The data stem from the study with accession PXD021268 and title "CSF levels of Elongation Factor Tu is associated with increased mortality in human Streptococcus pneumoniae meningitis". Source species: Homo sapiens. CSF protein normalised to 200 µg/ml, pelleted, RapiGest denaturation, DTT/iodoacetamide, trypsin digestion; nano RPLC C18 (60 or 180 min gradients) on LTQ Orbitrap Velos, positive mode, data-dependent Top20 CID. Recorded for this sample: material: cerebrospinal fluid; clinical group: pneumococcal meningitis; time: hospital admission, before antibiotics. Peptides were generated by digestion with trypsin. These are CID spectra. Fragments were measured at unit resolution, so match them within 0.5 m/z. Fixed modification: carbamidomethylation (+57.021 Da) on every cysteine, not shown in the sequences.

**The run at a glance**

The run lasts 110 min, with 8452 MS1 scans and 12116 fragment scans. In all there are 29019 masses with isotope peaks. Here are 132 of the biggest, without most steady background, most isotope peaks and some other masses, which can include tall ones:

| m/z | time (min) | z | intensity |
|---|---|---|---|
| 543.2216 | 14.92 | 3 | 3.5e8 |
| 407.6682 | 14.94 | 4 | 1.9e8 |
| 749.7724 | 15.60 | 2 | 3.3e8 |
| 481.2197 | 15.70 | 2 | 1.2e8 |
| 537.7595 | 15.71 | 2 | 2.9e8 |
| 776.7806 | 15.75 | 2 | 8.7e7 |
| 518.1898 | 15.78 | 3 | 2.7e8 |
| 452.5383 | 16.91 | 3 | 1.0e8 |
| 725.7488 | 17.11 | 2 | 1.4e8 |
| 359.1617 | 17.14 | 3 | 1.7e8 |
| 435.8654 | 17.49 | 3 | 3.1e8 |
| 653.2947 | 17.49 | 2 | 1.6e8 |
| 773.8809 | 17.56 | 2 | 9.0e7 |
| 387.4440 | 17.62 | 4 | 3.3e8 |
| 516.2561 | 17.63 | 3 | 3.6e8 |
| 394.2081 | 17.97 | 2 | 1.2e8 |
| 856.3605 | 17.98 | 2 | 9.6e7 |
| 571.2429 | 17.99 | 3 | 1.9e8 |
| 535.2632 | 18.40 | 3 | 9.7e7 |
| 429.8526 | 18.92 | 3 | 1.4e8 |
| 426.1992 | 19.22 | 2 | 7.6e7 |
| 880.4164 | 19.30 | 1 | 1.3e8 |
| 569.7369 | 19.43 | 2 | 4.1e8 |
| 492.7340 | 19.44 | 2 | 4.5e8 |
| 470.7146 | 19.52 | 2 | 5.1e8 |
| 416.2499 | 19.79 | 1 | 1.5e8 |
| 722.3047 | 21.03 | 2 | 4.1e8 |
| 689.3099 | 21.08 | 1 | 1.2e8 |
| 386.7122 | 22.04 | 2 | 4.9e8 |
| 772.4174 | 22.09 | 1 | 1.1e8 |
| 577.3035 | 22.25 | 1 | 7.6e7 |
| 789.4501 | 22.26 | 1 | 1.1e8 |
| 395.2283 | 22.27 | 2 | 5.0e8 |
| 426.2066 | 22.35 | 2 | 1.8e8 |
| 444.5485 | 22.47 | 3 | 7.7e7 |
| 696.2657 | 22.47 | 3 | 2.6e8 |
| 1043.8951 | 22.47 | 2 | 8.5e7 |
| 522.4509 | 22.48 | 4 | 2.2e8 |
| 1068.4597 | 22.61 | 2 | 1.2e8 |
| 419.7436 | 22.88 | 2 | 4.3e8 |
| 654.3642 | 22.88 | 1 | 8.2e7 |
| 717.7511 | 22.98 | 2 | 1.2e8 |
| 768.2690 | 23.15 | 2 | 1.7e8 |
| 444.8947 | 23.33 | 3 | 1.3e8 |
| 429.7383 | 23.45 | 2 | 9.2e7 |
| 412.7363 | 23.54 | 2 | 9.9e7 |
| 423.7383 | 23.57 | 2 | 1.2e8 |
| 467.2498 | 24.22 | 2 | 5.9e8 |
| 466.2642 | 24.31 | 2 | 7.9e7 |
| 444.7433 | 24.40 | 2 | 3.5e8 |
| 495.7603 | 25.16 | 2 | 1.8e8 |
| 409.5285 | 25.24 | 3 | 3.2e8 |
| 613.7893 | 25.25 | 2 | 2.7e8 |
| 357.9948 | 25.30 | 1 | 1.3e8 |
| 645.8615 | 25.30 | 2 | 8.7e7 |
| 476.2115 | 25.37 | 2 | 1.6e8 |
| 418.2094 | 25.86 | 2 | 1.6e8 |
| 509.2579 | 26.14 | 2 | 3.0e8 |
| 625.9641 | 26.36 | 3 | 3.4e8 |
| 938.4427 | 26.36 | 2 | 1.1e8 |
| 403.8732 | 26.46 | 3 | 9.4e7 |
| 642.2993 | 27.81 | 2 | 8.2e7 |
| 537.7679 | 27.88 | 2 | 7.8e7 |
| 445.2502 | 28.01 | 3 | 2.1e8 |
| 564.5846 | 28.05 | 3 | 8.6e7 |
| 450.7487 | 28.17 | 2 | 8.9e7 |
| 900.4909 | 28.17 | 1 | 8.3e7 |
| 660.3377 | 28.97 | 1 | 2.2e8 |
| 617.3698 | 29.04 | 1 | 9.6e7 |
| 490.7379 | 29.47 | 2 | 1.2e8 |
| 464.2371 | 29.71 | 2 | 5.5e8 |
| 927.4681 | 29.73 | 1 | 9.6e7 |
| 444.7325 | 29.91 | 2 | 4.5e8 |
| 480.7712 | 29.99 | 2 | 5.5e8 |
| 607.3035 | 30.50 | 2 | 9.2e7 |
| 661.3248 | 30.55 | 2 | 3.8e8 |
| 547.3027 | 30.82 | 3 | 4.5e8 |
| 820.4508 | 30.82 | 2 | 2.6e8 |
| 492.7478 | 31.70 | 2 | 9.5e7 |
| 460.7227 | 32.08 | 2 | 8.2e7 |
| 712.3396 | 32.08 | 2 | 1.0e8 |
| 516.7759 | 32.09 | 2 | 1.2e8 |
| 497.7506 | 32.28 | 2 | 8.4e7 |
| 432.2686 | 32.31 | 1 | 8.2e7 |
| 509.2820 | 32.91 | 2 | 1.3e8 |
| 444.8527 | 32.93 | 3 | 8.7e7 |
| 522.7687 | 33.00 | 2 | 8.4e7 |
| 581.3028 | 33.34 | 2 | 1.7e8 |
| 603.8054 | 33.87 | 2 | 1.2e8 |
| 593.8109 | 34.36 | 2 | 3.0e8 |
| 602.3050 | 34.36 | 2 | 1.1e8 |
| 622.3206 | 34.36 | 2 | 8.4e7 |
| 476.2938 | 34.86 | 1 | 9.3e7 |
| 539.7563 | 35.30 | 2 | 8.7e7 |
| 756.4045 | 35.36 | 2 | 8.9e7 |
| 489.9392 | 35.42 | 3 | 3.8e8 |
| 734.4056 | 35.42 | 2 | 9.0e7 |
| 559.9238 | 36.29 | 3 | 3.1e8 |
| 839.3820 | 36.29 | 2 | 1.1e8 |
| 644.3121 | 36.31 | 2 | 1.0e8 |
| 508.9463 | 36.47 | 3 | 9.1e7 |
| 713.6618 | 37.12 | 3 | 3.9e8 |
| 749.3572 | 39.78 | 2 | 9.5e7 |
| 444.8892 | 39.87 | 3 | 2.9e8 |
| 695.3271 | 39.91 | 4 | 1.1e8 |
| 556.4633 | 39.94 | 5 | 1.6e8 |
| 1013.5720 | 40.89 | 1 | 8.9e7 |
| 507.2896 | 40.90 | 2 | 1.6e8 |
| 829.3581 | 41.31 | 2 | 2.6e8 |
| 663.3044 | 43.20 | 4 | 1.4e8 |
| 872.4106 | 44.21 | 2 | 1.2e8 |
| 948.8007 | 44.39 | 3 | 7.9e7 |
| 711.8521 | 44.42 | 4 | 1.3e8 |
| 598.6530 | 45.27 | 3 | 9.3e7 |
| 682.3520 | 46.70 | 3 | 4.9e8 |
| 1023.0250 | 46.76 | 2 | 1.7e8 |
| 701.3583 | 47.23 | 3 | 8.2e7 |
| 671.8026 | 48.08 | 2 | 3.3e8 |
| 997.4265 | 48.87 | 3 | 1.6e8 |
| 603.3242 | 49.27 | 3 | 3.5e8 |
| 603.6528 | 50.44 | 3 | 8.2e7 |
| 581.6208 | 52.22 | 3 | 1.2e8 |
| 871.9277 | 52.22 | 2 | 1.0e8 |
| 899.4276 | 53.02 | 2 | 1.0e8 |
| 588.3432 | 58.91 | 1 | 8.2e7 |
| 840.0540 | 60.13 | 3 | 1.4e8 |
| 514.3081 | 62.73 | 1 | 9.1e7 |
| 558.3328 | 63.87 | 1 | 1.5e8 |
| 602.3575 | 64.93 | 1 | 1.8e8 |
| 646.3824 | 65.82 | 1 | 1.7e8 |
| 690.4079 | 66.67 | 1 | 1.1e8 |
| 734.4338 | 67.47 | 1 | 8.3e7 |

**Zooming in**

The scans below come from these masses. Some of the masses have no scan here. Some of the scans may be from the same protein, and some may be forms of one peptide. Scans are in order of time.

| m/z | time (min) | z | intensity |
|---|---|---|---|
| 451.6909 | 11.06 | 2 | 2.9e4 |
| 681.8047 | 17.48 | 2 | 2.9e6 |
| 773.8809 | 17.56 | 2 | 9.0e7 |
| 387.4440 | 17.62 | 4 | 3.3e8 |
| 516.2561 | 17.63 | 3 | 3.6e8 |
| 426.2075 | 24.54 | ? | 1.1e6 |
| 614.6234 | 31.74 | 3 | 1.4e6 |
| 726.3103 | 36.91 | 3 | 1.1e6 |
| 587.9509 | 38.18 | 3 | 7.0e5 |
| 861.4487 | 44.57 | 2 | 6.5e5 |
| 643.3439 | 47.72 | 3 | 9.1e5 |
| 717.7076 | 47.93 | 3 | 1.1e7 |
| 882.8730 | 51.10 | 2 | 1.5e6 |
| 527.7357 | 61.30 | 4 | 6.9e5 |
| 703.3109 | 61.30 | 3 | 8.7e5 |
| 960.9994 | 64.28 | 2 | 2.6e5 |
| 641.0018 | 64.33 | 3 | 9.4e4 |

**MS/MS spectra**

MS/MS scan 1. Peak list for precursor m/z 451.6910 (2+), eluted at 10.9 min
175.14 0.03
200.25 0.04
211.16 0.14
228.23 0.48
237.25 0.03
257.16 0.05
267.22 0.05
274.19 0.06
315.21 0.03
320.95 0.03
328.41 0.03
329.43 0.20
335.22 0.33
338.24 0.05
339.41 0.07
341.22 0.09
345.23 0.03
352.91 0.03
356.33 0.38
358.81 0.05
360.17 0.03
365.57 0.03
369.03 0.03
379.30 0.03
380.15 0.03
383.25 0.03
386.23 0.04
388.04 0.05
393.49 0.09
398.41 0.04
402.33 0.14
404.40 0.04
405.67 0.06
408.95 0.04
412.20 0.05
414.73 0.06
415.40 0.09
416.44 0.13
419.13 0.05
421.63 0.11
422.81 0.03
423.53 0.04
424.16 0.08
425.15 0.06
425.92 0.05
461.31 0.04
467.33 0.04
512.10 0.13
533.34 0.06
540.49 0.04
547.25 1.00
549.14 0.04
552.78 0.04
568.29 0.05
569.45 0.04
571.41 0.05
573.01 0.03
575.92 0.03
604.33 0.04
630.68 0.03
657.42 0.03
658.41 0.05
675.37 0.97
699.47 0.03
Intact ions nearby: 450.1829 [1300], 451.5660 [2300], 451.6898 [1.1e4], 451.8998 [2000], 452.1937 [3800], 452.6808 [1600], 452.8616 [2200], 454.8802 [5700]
Match: ARQMMHE
Confidence: 0.60
From: Mediator of RNA polymerase II transcription subunit 12-like protein (MED12L, Q86YW9), if the peptide is right
Explained peaks:
m/z 200.25: a2
m/z 211.16: b2-NH3
m/z 228.23: b2
m/z 267.22: y2-H2O
m/z 329.43: y5-H2O^2
m/z 356.33: b3
m/z 416.44: y6^2 or y3
m/z 547.25: y4
m/z 675.37: y5

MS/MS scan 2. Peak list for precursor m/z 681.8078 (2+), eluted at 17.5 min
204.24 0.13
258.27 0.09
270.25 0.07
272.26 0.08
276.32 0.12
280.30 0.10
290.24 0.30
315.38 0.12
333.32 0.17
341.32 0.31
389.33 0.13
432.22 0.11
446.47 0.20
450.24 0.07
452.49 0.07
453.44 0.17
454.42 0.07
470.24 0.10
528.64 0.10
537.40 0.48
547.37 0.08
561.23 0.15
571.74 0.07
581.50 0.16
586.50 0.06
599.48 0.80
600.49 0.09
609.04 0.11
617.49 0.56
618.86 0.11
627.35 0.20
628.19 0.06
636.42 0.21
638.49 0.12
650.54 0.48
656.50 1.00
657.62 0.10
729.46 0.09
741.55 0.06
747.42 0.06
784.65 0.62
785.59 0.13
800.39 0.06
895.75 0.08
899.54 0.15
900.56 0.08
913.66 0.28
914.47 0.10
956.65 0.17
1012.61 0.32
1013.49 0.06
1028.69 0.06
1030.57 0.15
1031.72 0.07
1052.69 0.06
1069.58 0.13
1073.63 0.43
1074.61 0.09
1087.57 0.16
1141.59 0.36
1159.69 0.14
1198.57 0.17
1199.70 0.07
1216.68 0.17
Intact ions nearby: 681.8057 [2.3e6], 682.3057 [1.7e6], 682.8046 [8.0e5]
Match: unidentified

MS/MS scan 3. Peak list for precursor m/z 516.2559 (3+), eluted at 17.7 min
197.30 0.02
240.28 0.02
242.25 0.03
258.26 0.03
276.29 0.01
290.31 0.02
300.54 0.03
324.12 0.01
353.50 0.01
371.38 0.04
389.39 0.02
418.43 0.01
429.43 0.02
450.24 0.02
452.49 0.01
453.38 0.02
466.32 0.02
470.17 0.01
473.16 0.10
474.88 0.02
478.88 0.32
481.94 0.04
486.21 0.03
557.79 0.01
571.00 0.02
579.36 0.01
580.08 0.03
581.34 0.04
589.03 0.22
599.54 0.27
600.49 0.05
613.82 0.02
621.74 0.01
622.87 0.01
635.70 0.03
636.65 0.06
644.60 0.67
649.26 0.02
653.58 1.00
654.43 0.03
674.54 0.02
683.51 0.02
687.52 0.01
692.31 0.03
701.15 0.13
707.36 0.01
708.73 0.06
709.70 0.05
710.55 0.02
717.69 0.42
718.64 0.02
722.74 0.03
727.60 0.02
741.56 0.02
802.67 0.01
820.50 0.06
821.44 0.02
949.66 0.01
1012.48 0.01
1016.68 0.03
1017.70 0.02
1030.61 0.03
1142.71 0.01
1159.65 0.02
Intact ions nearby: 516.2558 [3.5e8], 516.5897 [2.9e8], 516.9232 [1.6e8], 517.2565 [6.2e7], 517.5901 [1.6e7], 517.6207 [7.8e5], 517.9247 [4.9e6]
Match: LKECCEKPLLEK
Confidence: 0.99
From: Albumin (ALB, P02768)
Explained peaks:
m/z 242.25: b2
m/z 258.26: y2-H2O
m/z 300.54: y5^2
m/z 474.88: b7^2
m/z 478.88: y11^3
m/z 589.03: y9^2
m/z 599.54: y5
m/z 600.49: y5+i
m/z 636.65: b10^2
m/z 644.60: y10-H2O^2
m/z 653.58: y10^2
m/z 701.15: b11^2
m/z 717.69: y11^2
m/z 727.60: y6
m/z 820.50: b6
m/z 821.44: b6+i
m/z 1016.68: y8
m/z 1017.70: y8+i

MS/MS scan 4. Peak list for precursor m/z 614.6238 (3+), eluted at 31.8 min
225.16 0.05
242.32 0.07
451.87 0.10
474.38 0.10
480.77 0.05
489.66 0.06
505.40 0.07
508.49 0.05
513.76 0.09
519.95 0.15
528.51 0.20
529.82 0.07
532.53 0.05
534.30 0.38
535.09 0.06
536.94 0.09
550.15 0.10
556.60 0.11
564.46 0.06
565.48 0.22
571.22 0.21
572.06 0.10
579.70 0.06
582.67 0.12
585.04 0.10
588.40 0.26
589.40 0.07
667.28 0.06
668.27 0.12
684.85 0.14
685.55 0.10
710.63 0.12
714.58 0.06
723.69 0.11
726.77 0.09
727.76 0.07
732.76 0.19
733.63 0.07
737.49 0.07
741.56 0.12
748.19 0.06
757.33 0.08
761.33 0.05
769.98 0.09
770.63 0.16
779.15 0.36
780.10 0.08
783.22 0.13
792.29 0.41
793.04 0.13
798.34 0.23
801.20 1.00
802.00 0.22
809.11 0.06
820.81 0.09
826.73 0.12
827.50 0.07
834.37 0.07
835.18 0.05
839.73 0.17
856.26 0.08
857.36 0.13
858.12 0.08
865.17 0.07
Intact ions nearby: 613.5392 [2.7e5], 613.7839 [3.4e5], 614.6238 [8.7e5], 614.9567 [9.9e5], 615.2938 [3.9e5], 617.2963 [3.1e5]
Match: not identified

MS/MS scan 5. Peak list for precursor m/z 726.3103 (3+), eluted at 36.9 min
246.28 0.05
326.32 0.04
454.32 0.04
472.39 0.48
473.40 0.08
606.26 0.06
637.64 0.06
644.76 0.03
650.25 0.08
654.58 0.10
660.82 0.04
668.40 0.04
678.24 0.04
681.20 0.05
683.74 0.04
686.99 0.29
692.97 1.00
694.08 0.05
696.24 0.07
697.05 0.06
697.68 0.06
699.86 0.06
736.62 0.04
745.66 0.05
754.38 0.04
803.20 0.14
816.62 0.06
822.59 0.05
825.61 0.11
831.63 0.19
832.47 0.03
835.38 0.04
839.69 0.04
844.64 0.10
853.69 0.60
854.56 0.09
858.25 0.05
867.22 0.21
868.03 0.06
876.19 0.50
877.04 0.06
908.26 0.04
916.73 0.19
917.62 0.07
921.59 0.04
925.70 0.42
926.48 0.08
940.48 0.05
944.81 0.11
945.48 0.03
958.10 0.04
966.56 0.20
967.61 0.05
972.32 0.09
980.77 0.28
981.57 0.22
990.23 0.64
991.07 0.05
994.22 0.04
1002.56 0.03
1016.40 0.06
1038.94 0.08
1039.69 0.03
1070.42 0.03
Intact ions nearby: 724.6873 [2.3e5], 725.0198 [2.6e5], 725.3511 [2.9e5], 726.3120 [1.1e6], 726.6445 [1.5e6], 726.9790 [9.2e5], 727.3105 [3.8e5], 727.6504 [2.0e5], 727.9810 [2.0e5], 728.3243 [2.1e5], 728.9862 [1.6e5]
Match: TPEVTCVVVDVSHEDPEVK and a calcium ion in place of two protons (+37.947 Da), position not fixed by the fragments
Confidence: 0.90
From: Immunoglobulin gamma-1 heavy chain (P0DOX5) (or a close relative)
Explained peaks:
m/z 246.28: y2
m/z 454.32: y4-H2O
m/z 472.39: y4
m/z 473.40: y4+i
m/z 686.99: y12-H2O^2 or y18-H2O^3
m/z 692.97: y18^3
m/z 825.61: y14^2
m/z 835.38: y7-H2O
m/z 844.64: b15-H2O^2
m/z 853.69: b15^2 or y7
m/z 867.22: y15-H2O^2 or y15-NH3^2
m/z 876.19: y15^2
m/z 925.70: y16^2
m/z 940.48: y8
m/z 966.56: b17^2
m/z 990.23: y17^2
m/z 1039.69: y9

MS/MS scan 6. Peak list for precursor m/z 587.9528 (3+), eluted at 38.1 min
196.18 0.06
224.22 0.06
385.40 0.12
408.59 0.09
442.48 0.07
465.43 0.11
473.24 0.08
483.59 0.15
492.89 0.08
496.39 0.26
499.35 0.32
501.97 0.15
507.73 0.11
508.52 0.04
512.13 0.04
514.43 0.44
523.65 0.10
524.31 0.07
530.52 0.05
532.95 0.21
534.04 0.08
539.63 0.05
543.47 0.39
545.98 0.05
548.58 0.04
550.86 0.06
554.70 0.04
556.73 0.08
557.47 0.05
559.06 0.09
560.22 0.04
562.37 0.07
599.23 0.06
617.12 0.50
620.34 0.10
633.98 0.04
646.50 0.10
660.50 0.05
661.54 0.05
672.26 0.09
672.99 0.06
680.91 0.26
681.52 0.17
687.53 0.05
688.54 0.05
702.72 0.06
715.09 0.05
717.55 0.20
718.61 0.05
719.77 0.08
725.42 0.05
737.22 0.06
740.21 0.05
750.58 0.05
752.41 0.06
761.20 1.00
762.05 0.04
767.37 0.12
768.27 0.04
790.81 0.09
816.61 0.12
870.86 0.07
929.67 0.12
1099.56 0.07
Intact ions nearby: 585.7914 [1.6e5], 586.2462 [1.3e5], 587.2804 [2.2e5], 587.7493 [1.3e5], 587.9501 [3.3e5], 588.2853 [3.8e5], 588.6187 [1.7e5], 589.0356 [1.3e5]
Match: QLCQFRPDAFGGLPR
Confidence: 0.99
From: Carboxypeptidase N subunit 2 (CPN2, P22792)
Explained peaks:
m/z 224.22: b2-H2O
m/z 385.40: y3
m/z 442.48: y4
m/z 465.43: y9^2
m/z 499.35: y5
m/z 507.73: y13^3
m/z 514.43: b8-H2O^2
m/z 523.65: b8^2
m/z 543.47: y10^2
m/z 559.06: b9^2
m/z 617.12: y11^2
m/z 646.50: y6
m/z 660.50: b5-NH3
m/z 717.55: y7
m/z 718.61: y7+i
m/z 761.20: y13^2
m/z 816.61: b6-NH3
m/z 929.67: y9

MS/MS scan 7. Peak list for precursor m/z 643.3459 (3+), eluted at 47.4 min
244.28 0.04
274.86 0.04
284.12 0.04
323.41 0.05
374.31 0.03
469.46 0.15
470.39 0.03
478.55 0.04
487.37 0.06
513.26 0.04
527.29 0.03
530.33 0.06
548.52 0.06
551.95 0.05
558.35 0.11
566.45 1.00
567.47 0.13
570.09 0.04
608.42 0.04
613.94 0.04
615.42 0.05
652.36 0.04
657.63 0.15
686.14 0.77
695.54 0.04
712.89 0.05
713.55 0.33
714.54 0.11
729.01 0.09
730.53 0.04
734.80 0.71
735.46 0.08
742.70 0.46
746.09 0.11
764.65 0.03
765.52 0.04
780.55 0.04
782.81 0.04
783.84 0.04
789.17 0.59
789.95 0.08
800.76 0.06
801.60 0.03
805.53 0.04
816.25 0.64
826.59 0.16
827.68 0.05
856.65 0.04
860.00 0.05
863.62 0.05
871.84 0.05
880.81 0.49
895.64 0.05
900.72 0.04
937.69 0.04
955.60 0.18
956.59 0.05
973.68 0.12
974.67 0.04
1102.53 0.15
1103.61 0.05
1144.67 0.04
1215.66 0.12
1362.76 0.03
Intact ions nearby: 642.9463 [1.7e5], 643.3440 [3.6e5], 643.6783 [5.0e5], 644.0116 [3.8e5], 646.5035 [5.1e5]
Match: APEFLGGPSVFLFPPKPK
Confidence: 0.99
From: Immunoglobulin heavy constant gamma 4 (IGHG4, P01861)
Explained peaks:
m/z 244.28: y2
m/z 469.46: y4
m/z 470.39: y4+i
m/z 487.37: y8^2
m/z 530.33: a5
m/z 548.52: y5-H2O
m/z 551.95: b11^2
m/z 558.35: b5
m/z 566.45: y5
m/z 567.47: y5+i
m/z 608.42: b12^2
m/z 615.42: b6
m/z 657.63: y12^2
m/z 686.14: y13^2
m/z 695.54: y6-H2O
m/z 713.55: y6
m/z 714.54: y6+i
m/z 730.53: b14^2
m/z 742.70: y14^2
m/z 816.25: y15^2
m/z 826.59: y7
m/z 827.68: y7+i
m/z 880.81: y16^2
m/z 955.60: b10
m/z 973.68: y8
m/z 974.67: y8+i
m/z 1102.53: b11
m/z 1103.61: b11+i
m/z 1215.66: b12
m/z 1362.76: b13

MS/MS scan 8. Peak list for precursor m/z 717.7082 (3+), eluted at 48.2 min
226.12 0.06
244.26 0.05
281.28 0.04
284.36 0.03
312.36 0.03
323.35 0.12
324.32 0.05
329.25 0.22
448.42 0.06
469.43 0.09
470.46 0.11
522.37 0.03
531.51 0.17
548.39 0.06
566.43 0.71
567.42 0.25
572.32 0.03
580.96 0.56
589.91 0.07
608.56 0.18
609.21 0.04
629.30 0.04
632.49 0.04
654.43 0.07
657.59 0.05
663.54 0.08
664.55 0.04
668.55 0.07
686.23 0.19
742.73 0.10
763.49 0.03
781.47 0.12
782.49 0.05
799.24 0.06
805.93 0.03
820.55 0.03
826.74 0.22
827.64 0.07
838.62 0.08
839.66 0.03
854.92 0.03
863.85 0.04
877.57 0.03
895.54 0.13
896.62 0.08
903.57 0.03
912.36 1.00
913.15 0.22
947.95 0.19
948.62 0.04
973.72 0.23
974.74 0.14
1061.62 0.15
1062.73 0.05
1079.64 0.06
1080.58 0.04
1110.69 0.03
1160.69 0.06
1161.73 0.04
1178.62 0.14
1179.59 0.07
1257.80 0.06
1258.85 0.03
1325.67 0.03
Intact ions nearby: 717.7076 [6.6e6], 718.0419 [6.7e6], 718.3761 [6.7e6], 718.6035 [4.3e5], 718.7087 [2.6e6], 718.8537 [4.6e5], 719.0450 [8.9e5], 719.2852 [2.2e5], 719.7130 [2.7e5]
Match: CPAPELLGGPSVFLFPPKPK
Confidence: 0.99
From: Immunoglobulin gamma-1 heavy chain (P0DOX5) (or a close relative)
Explained peaks:
m/z 244.26: y2
m/z 329.25: b3
m/z 469.43: y4
m/z 531.51: b11-H2O^2
m/z 566.43: y5
m/z 567.42: y5+i
m/z 589.91: b12^2
m/z 608.56: y17^3
m/z 654.43: b13-H2O^2
m/z 657.59: y12^2
m/z 663.54: b13^2
m/z 668.55: b6
m/z 686.23: y13^2
m/z 742.73: y14^2
m/z 763.49: b7-H2O
m/z 781.47: b7
m/z 782.49: b7+i
m/z 799.24: y15^2
m/z 820.55: b8-H2O
m/z 826.74: y7
m/z 827.64: y7+i
m/z 838.62: b8
m/z 839.66: b8+i
m/z 863.85: y16^2
m/z 877.57: b9-H2O
m/z 895.54: b9
m/z 896.62: b9+i
m/z 912.36: y17^2
m/z 947.95: y18^2
m/z 973.72: y8
m/z 974.74: y8+i
m/z 1061.62: b11-H2O
m/z 1062.73: b11-H2O+i
m/z 1079.64: b11
m/z 1080.58: b11+i
m/z 1160.69: b12-H2O
m/z 1161.73: b12-H2O+i
m/z 1178.62: b12
m/z 1179.59: b12+i
m/z 1325.67: b13

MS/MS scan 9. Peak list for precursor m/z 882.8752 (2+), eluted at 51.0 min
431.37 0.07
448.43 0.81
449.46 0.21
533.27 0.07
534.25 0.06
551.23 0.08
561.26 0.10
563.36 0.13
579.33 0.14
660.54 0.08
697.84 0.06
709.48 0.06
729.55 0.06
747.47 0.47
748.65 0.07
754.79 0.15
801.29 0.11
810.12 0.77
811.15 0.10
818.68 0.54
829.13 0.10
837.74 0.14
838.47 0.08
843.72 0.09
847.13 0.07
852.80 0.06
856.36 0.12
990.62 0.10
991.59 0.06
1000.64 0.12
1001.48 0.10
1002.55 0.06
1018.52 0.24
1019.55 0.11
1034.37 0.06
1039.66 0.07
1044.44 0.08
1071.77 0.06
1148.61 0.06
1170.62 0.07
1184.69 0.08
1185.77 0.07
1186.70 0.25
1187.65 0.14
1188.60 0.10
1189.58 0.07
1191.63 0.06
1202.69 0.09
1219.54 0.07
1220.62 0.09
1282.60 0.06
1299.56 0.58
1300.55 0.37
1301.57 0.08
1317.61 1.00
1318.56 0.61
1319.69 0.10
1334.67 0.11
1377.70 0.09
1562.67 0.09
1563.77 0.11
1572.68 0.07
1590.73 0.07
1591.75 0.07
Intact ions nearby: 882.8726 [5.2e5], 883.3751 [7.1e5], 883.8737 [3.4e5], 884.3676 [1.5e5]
Match: not identified

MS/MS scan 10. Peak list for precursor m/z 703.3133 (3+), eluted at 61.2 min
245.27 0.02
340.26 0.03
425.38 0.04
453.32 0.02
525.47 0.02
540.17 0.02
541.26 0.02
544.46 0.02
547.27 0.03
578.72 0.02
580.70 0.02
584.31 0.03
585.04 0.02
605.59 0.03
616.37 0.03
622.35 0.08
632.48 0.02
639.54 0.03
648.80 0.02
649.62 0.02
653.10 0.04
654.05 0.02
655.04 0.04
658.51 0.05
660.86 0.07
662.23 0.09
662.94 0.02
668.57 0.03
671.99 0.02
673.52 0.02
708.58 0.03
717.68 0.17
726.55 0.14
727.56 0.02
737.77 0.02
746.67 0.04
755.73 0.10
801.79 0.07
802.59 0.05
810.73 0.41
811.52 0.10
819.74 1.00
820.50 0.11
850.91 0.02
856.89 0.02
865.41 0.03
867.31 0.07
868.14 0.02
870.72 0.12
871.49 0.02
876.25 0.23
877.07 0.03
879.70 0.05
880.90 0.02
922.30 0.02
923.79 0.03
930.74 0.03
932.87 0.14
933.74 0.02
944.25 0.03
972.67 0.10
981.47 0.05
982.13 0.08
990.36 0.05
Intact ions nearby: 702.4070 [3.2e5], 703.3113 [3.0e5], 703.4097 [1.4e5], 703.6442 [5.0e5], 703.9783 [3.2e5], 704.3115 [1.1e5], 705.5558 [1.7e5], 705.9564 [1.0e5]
Match: EDLIWELLNQAQEHFGK + a calcium ion in place of two protons (+37.947 Da) (site open)
Confidence: 0.90
From: Serotransferrin (TF, P02787)
Explained peaks:
m/z 662.23: y11^2
m/z 717.68: y12-H2O^2 or y12-NH3^2
m/z 726.55: y12^2
m/z 810.73: b13^2
m/z 819.74: y13^2
m/z 876.25: y14^2
m/z 932.87: y15^2
m/z 972.67: b16-H2O^2

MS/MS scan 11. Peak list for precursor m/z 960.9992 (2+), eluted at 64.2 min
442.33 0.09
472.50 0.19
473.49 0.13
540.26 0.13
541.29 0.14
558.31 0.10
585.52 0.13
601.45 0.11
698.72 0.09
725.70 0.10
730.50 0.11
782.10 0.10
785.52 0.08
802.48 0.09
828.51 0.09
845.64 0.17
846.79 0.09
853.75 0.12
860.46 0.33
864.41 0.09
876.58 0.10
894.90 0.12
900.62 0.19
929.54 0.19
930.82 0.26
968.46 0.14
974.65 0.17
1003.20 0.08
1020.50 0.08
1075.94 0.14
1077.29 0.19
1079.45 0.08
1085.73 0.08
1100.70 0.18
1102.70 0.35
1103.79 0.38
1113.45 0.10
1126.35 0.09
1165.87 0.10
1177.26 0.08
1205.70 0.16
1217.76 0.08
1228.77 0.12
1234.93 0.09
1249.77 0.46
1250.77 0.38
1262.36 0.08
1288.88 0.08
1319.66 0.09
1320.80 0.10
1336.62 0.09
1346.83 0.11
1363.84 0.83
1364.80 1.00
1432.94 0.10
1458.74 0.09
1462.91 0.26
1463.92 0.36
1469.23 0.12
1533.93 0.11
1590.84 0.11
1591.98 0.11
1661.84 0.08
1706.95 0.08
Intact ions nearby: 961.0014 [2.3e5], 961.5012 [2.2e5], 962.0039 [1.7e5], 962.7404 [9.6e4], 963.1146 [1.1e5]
Match: NTDGAVNFQEFLILVIK
Confidence: 0.99
From: Protein S100-A8 (S100A8, P05109)
Explained peaks:
m/z 472.50: y4
m/z 540.26: b6-H2O
m/z 541.29: b6-NH3
m/z 558.31: b6
m/z 585.52: y5
m/z 845.64: y7
m/z 846.79: y7+i
m/z 853.75: y15^2
m/z 929.54: b9-H2O
m/z 974.65: y8
m/z 1085.73: y9-NH3
m/z 1102.70: y9
m/z 1249.77: y10
m/z 1250.77: y10+i
m/z 1319.66: b12-NH3
m/z 1336.62: b12
m/z 1346.83: y11-NH3
m/z 1363.84: y11
m/z 1462.91: y12
m/z 1533.93: y13
m/z 1590.84: y14
m/z 1591.98: y14+i
m/z 1661.84: b15

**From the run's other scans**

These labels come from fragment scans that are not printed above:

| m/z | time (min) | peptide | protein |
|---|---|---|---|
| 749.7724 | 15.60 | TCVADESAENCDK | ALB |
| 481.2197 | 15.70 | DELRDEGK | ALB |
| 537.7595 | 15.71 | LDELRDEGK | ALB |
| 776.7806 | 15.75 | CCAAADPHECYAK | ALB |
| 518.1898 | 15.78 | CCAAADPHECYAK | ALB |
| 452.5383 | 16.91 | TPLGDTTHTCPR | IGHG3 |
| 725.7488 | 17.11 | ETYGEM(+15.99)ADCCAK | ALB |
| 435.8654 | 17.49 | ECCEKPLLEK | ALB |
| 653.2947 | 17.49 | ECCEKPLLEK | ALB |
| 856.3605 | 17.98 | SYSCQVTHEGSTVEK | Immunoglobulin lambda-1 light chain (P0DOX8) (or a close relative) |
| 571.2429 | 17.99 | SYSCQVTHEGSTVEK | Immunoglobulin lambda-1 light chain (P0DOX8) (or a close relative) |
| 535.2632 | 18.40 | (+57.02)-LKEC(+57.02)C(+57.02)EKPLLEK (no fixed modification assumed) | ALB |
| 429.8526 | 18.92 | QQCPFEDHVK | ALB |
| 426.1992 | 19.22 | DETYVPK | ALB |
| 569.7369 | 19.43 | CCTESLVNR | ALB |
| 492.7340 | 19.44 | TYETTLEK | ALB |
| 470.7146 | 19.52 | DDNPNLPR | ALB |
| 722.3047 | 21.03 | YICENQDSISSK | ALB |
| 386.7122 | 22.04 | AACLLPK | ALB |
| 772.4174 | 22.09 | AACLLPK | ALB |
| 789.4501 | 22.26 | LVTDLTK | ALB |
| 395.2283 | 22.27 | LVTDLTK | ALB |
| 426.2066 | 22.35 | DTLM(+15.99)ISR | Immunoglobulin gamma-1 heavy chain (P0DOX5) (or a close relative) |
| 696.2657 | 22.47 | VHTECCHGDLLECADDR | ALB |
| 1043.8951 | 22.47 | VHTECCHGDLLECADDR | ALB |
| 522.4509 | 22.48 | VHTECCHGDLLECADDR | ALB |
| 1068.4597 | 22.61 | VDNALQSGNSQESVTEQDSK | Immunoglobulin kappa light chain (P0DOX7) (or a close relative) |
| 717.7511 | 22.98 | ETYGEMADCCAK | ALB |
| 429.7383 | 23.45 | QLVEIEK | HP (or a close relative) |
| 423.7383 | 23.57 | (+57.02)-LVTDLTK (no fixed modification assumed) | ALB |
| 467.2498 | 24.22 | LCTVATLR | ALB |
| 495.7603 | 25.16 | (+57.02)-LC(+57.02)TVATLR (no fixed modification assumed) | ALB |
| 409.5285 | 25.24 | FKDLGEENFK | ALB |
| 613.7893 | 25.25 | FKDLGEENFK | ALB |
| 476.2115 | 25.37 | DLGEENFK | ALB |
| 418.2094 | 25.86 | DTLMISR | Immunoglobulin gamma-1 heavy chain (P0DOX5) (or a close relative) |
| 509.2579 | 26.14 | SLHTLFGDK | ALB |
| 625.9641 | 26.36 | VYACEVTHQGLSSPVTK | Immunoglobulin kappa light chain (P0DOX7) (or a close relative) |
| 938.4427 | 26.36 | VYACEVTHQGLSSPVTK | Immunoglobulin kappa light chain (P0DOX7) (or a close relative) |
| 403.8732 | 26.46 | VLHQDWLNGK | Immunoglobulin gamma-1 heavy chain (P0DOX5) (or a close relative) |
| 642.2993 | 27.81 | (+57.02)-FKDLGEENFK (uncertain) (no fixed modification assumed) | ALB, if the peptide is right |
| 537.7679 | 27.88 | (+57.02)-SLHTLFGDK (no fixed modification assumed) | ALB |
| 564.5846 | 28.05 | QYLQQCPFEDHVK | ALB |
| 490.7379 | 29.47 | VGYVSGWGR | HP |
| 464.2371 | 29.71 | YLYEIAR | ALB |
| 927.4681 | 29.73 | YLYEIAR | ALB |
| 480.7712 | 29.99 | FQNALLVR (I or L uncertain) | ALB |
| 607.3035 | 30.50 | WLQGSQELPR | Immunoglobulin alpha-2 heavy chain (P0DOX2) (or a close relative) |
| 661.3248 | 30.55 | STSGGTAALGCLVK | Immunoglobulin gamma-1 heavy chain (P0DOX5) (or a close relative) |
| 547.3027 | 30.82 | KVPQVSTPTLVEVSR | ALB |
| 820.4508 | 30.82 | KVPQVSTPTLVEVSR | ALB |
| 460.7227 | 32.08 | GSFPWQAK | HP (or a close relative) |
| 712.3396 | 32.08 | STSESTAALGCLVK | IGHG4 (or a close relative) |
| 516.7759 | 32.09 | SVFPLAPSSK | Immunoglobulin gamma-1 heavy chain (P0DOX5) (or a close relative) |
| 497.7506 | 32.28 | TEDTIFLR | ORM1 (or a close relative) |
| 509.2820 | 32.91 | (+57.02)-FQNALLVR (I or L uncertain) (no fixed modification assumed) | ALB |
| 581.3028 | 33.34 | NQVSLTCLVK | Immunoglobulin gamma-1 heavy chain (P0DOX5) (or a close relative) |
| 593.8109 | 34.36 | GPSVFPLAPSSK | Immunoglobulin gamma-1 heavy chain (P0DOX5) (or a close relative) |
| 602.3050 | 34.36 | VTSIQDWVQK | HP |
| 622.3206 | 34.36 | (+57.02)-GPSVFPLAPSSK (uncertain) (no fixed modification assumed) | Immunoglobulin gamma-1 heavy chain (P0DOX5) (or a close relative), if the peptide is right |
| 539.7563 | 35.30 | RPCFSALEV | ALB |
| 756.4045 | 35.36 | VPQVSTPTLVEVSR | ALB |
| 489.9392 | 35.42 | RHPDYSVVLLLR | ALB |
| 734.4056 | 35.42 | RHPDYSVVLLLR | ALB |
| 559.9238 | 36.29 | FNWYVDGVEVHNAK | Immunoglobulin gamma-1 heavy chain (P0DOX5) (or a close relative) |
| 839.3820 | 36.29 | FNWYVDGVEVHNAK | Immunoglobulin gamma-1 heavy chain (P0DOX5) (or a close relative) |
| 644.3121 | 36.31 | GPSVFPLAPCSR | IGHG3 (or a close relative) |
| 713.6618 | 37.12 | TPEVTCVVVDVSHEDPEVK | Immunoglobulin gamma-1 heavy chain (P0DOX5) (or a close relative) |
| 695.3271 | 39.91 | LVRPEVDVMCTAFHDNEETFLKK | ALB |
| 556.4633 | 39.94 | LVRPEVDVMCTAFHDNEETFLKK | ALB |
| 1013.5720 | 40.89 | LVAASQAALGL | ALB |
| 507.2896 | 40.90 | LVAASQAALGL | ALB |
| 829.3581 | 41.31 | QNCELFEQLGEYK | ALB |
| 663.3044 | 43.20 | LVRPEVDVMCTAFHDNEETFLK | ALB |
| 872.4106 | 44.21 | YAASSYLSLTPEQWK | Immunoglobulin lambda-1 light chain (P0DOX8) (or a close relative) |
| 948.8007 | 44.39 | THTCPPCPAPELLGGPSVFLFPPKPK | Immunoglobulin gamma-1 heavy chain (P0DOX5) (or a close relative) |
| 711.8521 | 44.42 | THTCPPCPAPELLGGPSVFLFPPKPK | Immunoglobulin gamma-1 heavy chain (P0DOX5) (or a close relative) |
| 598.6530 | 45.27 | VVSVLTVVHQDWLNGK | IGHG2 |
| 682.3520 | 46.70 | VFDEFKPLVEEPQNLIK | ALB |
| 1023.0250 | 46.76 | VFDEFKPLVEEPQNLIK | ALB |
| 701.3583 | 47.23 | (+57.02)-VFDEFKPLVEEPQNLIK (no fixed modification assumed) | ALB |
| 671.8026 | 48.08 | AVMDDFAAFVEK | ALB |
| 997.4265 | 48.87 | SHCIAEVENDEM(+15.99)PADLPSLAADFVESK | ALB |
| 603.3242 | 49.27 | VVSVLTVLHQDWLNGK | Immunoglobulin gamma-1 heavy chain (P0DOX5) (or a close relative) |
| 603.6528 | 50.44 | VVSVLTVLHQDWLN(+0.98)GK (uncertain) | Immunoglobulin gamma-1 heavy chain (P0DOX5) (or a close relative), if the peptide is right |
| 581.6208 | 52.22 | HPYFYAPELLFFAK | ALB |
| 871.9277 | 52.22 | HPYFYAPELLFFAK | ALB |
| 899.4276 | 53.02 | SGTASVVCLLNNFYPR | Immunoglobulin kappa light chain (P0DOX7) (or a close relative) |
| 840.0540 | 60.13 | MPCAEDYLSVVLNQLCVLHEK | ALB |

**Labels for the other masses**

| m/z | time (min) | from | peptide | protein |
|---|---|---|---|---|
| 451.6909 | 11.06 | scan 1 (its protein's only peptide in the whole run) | ARQMMHE (uncertain) | MED12L, if the peptide is right (rests on one peptide) |
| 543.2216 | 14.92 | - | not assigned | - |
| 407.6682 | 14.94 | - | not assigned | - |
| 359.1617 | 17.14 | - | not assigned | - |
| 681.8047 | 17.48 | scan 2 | not assigned | - |
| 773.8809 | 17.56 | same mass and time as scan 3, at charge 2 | LKECCEKPLLEK | ALB |
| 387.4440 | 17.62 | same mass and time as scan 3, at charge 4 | LKECCEKPLLEK | ALB |
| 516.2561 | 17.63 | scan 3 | LKECCEKPLLEK | ALB |
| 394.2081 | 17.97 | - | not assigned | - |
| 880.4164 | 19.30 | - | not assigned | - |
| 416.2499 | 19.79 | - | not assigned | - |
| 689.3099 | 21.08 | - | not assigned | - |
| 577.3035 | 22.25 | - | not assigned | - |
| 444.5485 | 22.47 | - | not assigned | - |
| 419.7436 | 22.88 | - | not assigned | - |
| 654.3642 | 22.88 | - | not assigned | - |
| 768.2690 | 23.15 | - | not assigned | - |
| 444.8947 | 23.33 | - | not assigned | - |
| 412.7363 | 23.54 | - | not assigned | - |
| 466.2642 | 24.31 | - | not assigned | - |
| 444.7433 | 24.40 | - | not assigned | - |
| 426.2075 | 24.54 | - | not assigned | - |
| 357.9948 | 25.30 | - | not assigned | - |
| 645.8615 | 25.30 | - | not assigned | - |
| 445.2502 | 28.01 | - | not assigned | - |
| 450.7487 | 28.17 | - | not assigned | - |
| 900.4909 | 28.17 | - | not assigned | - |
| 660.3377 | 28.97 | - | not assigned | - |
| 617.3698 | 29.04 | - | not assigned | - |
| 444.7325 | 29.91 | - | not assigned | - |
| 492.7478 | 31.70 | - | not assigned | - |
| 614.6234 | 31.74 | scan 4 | not assigned | - |
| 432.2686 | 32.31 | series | probably a PEG-type polymer or detergent, one of a series 44.026 Da apart in neutral mass | - |
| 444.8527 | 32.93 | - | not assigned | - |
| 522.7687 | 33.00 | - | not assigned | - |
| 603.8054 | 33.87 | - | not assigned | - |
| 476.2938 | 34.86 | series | probably a PEG-type polymer or detergent, one of a series 44.026 Da apart in neutral mass | - |
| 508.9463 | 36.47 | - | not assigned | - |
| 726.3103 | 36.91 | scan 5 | TPEVTCVVVDVSHEDPEVK + a calcium ion in place of two protons (+37.947 Da) (site open) | Immunoglobulin gamma-1 heavy chain (P0DOX5) (or a close relative) |
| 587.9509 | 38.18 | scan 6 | QLCQFRPDAFGGLPR | CPN2 |
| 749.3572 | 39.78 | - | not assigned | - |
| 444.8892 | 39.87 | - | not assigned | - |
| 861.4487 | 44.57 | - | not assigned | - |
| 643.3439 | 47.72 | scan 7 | APEFLGGPSVFLFPPKPK | IGHG4 |
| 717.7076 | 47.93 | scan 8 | CPAPELLGGPSVFLFPPKPK | Immunoglobulin gamma-1 heavy chain (P0DOX5) (or a close relative) |
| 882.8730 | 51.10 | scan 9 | not assigned | - |
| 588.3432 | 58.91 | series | probably a PEG-type polymer or detergent, one of a series 44.026 Da apart in neutral mass | - |
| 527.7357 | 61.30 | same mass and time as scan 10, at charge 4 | EDLIWELLNQAQEHFGK, carrying a calcium ion in place of two protons (+37.947 Da) at an undetermined site | TF |
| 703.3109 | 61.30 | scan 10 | EDLIWELLNQAQEHFGK and a calcium ion in place of two protons (+37.947 Da), position not fixed by the fragments | TF |
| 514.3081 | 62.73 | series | probably a PEG-type polymer or detergent, one of a series 44.026 Da apart in neutral mass | - |
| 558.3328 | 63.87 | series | probably a PEG-type polymer or detergent, one of a series 44.026 Da apart in neutral mass | - |
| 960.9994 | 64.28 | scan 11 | NTDGAVNFQEFLILVIK | S100A8 |
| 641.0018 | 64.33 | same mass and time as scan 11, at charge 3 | NTDGAVNFQEFLILVIK | S100A8 |
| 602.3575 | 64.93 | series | probably a PEG-type polymer or detergent, one of a series 44.026 Da apart in neutral mass | - |
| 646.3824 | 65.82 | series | probably a PEG-type polymer or detergent, one of a series 44.026 Da apart in neutral mass | - |
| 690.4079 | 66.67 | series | probably a PEG-type polymer or detergent, one of a series 44.026 Da apart in neutral mass | - |
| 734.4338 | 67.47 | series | probably a PEG-type polymer or detergent, one of a series 44.026 Da apart in neutral mass | - |

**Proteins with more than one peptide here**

- Scans 5 and 8: 2 peptides of Immunoglobulin gamma-1 heavy chain (P0DOX5). These scans cover residues 231-250 and 258-276 of its 449 residues. Each could also come from a close relative.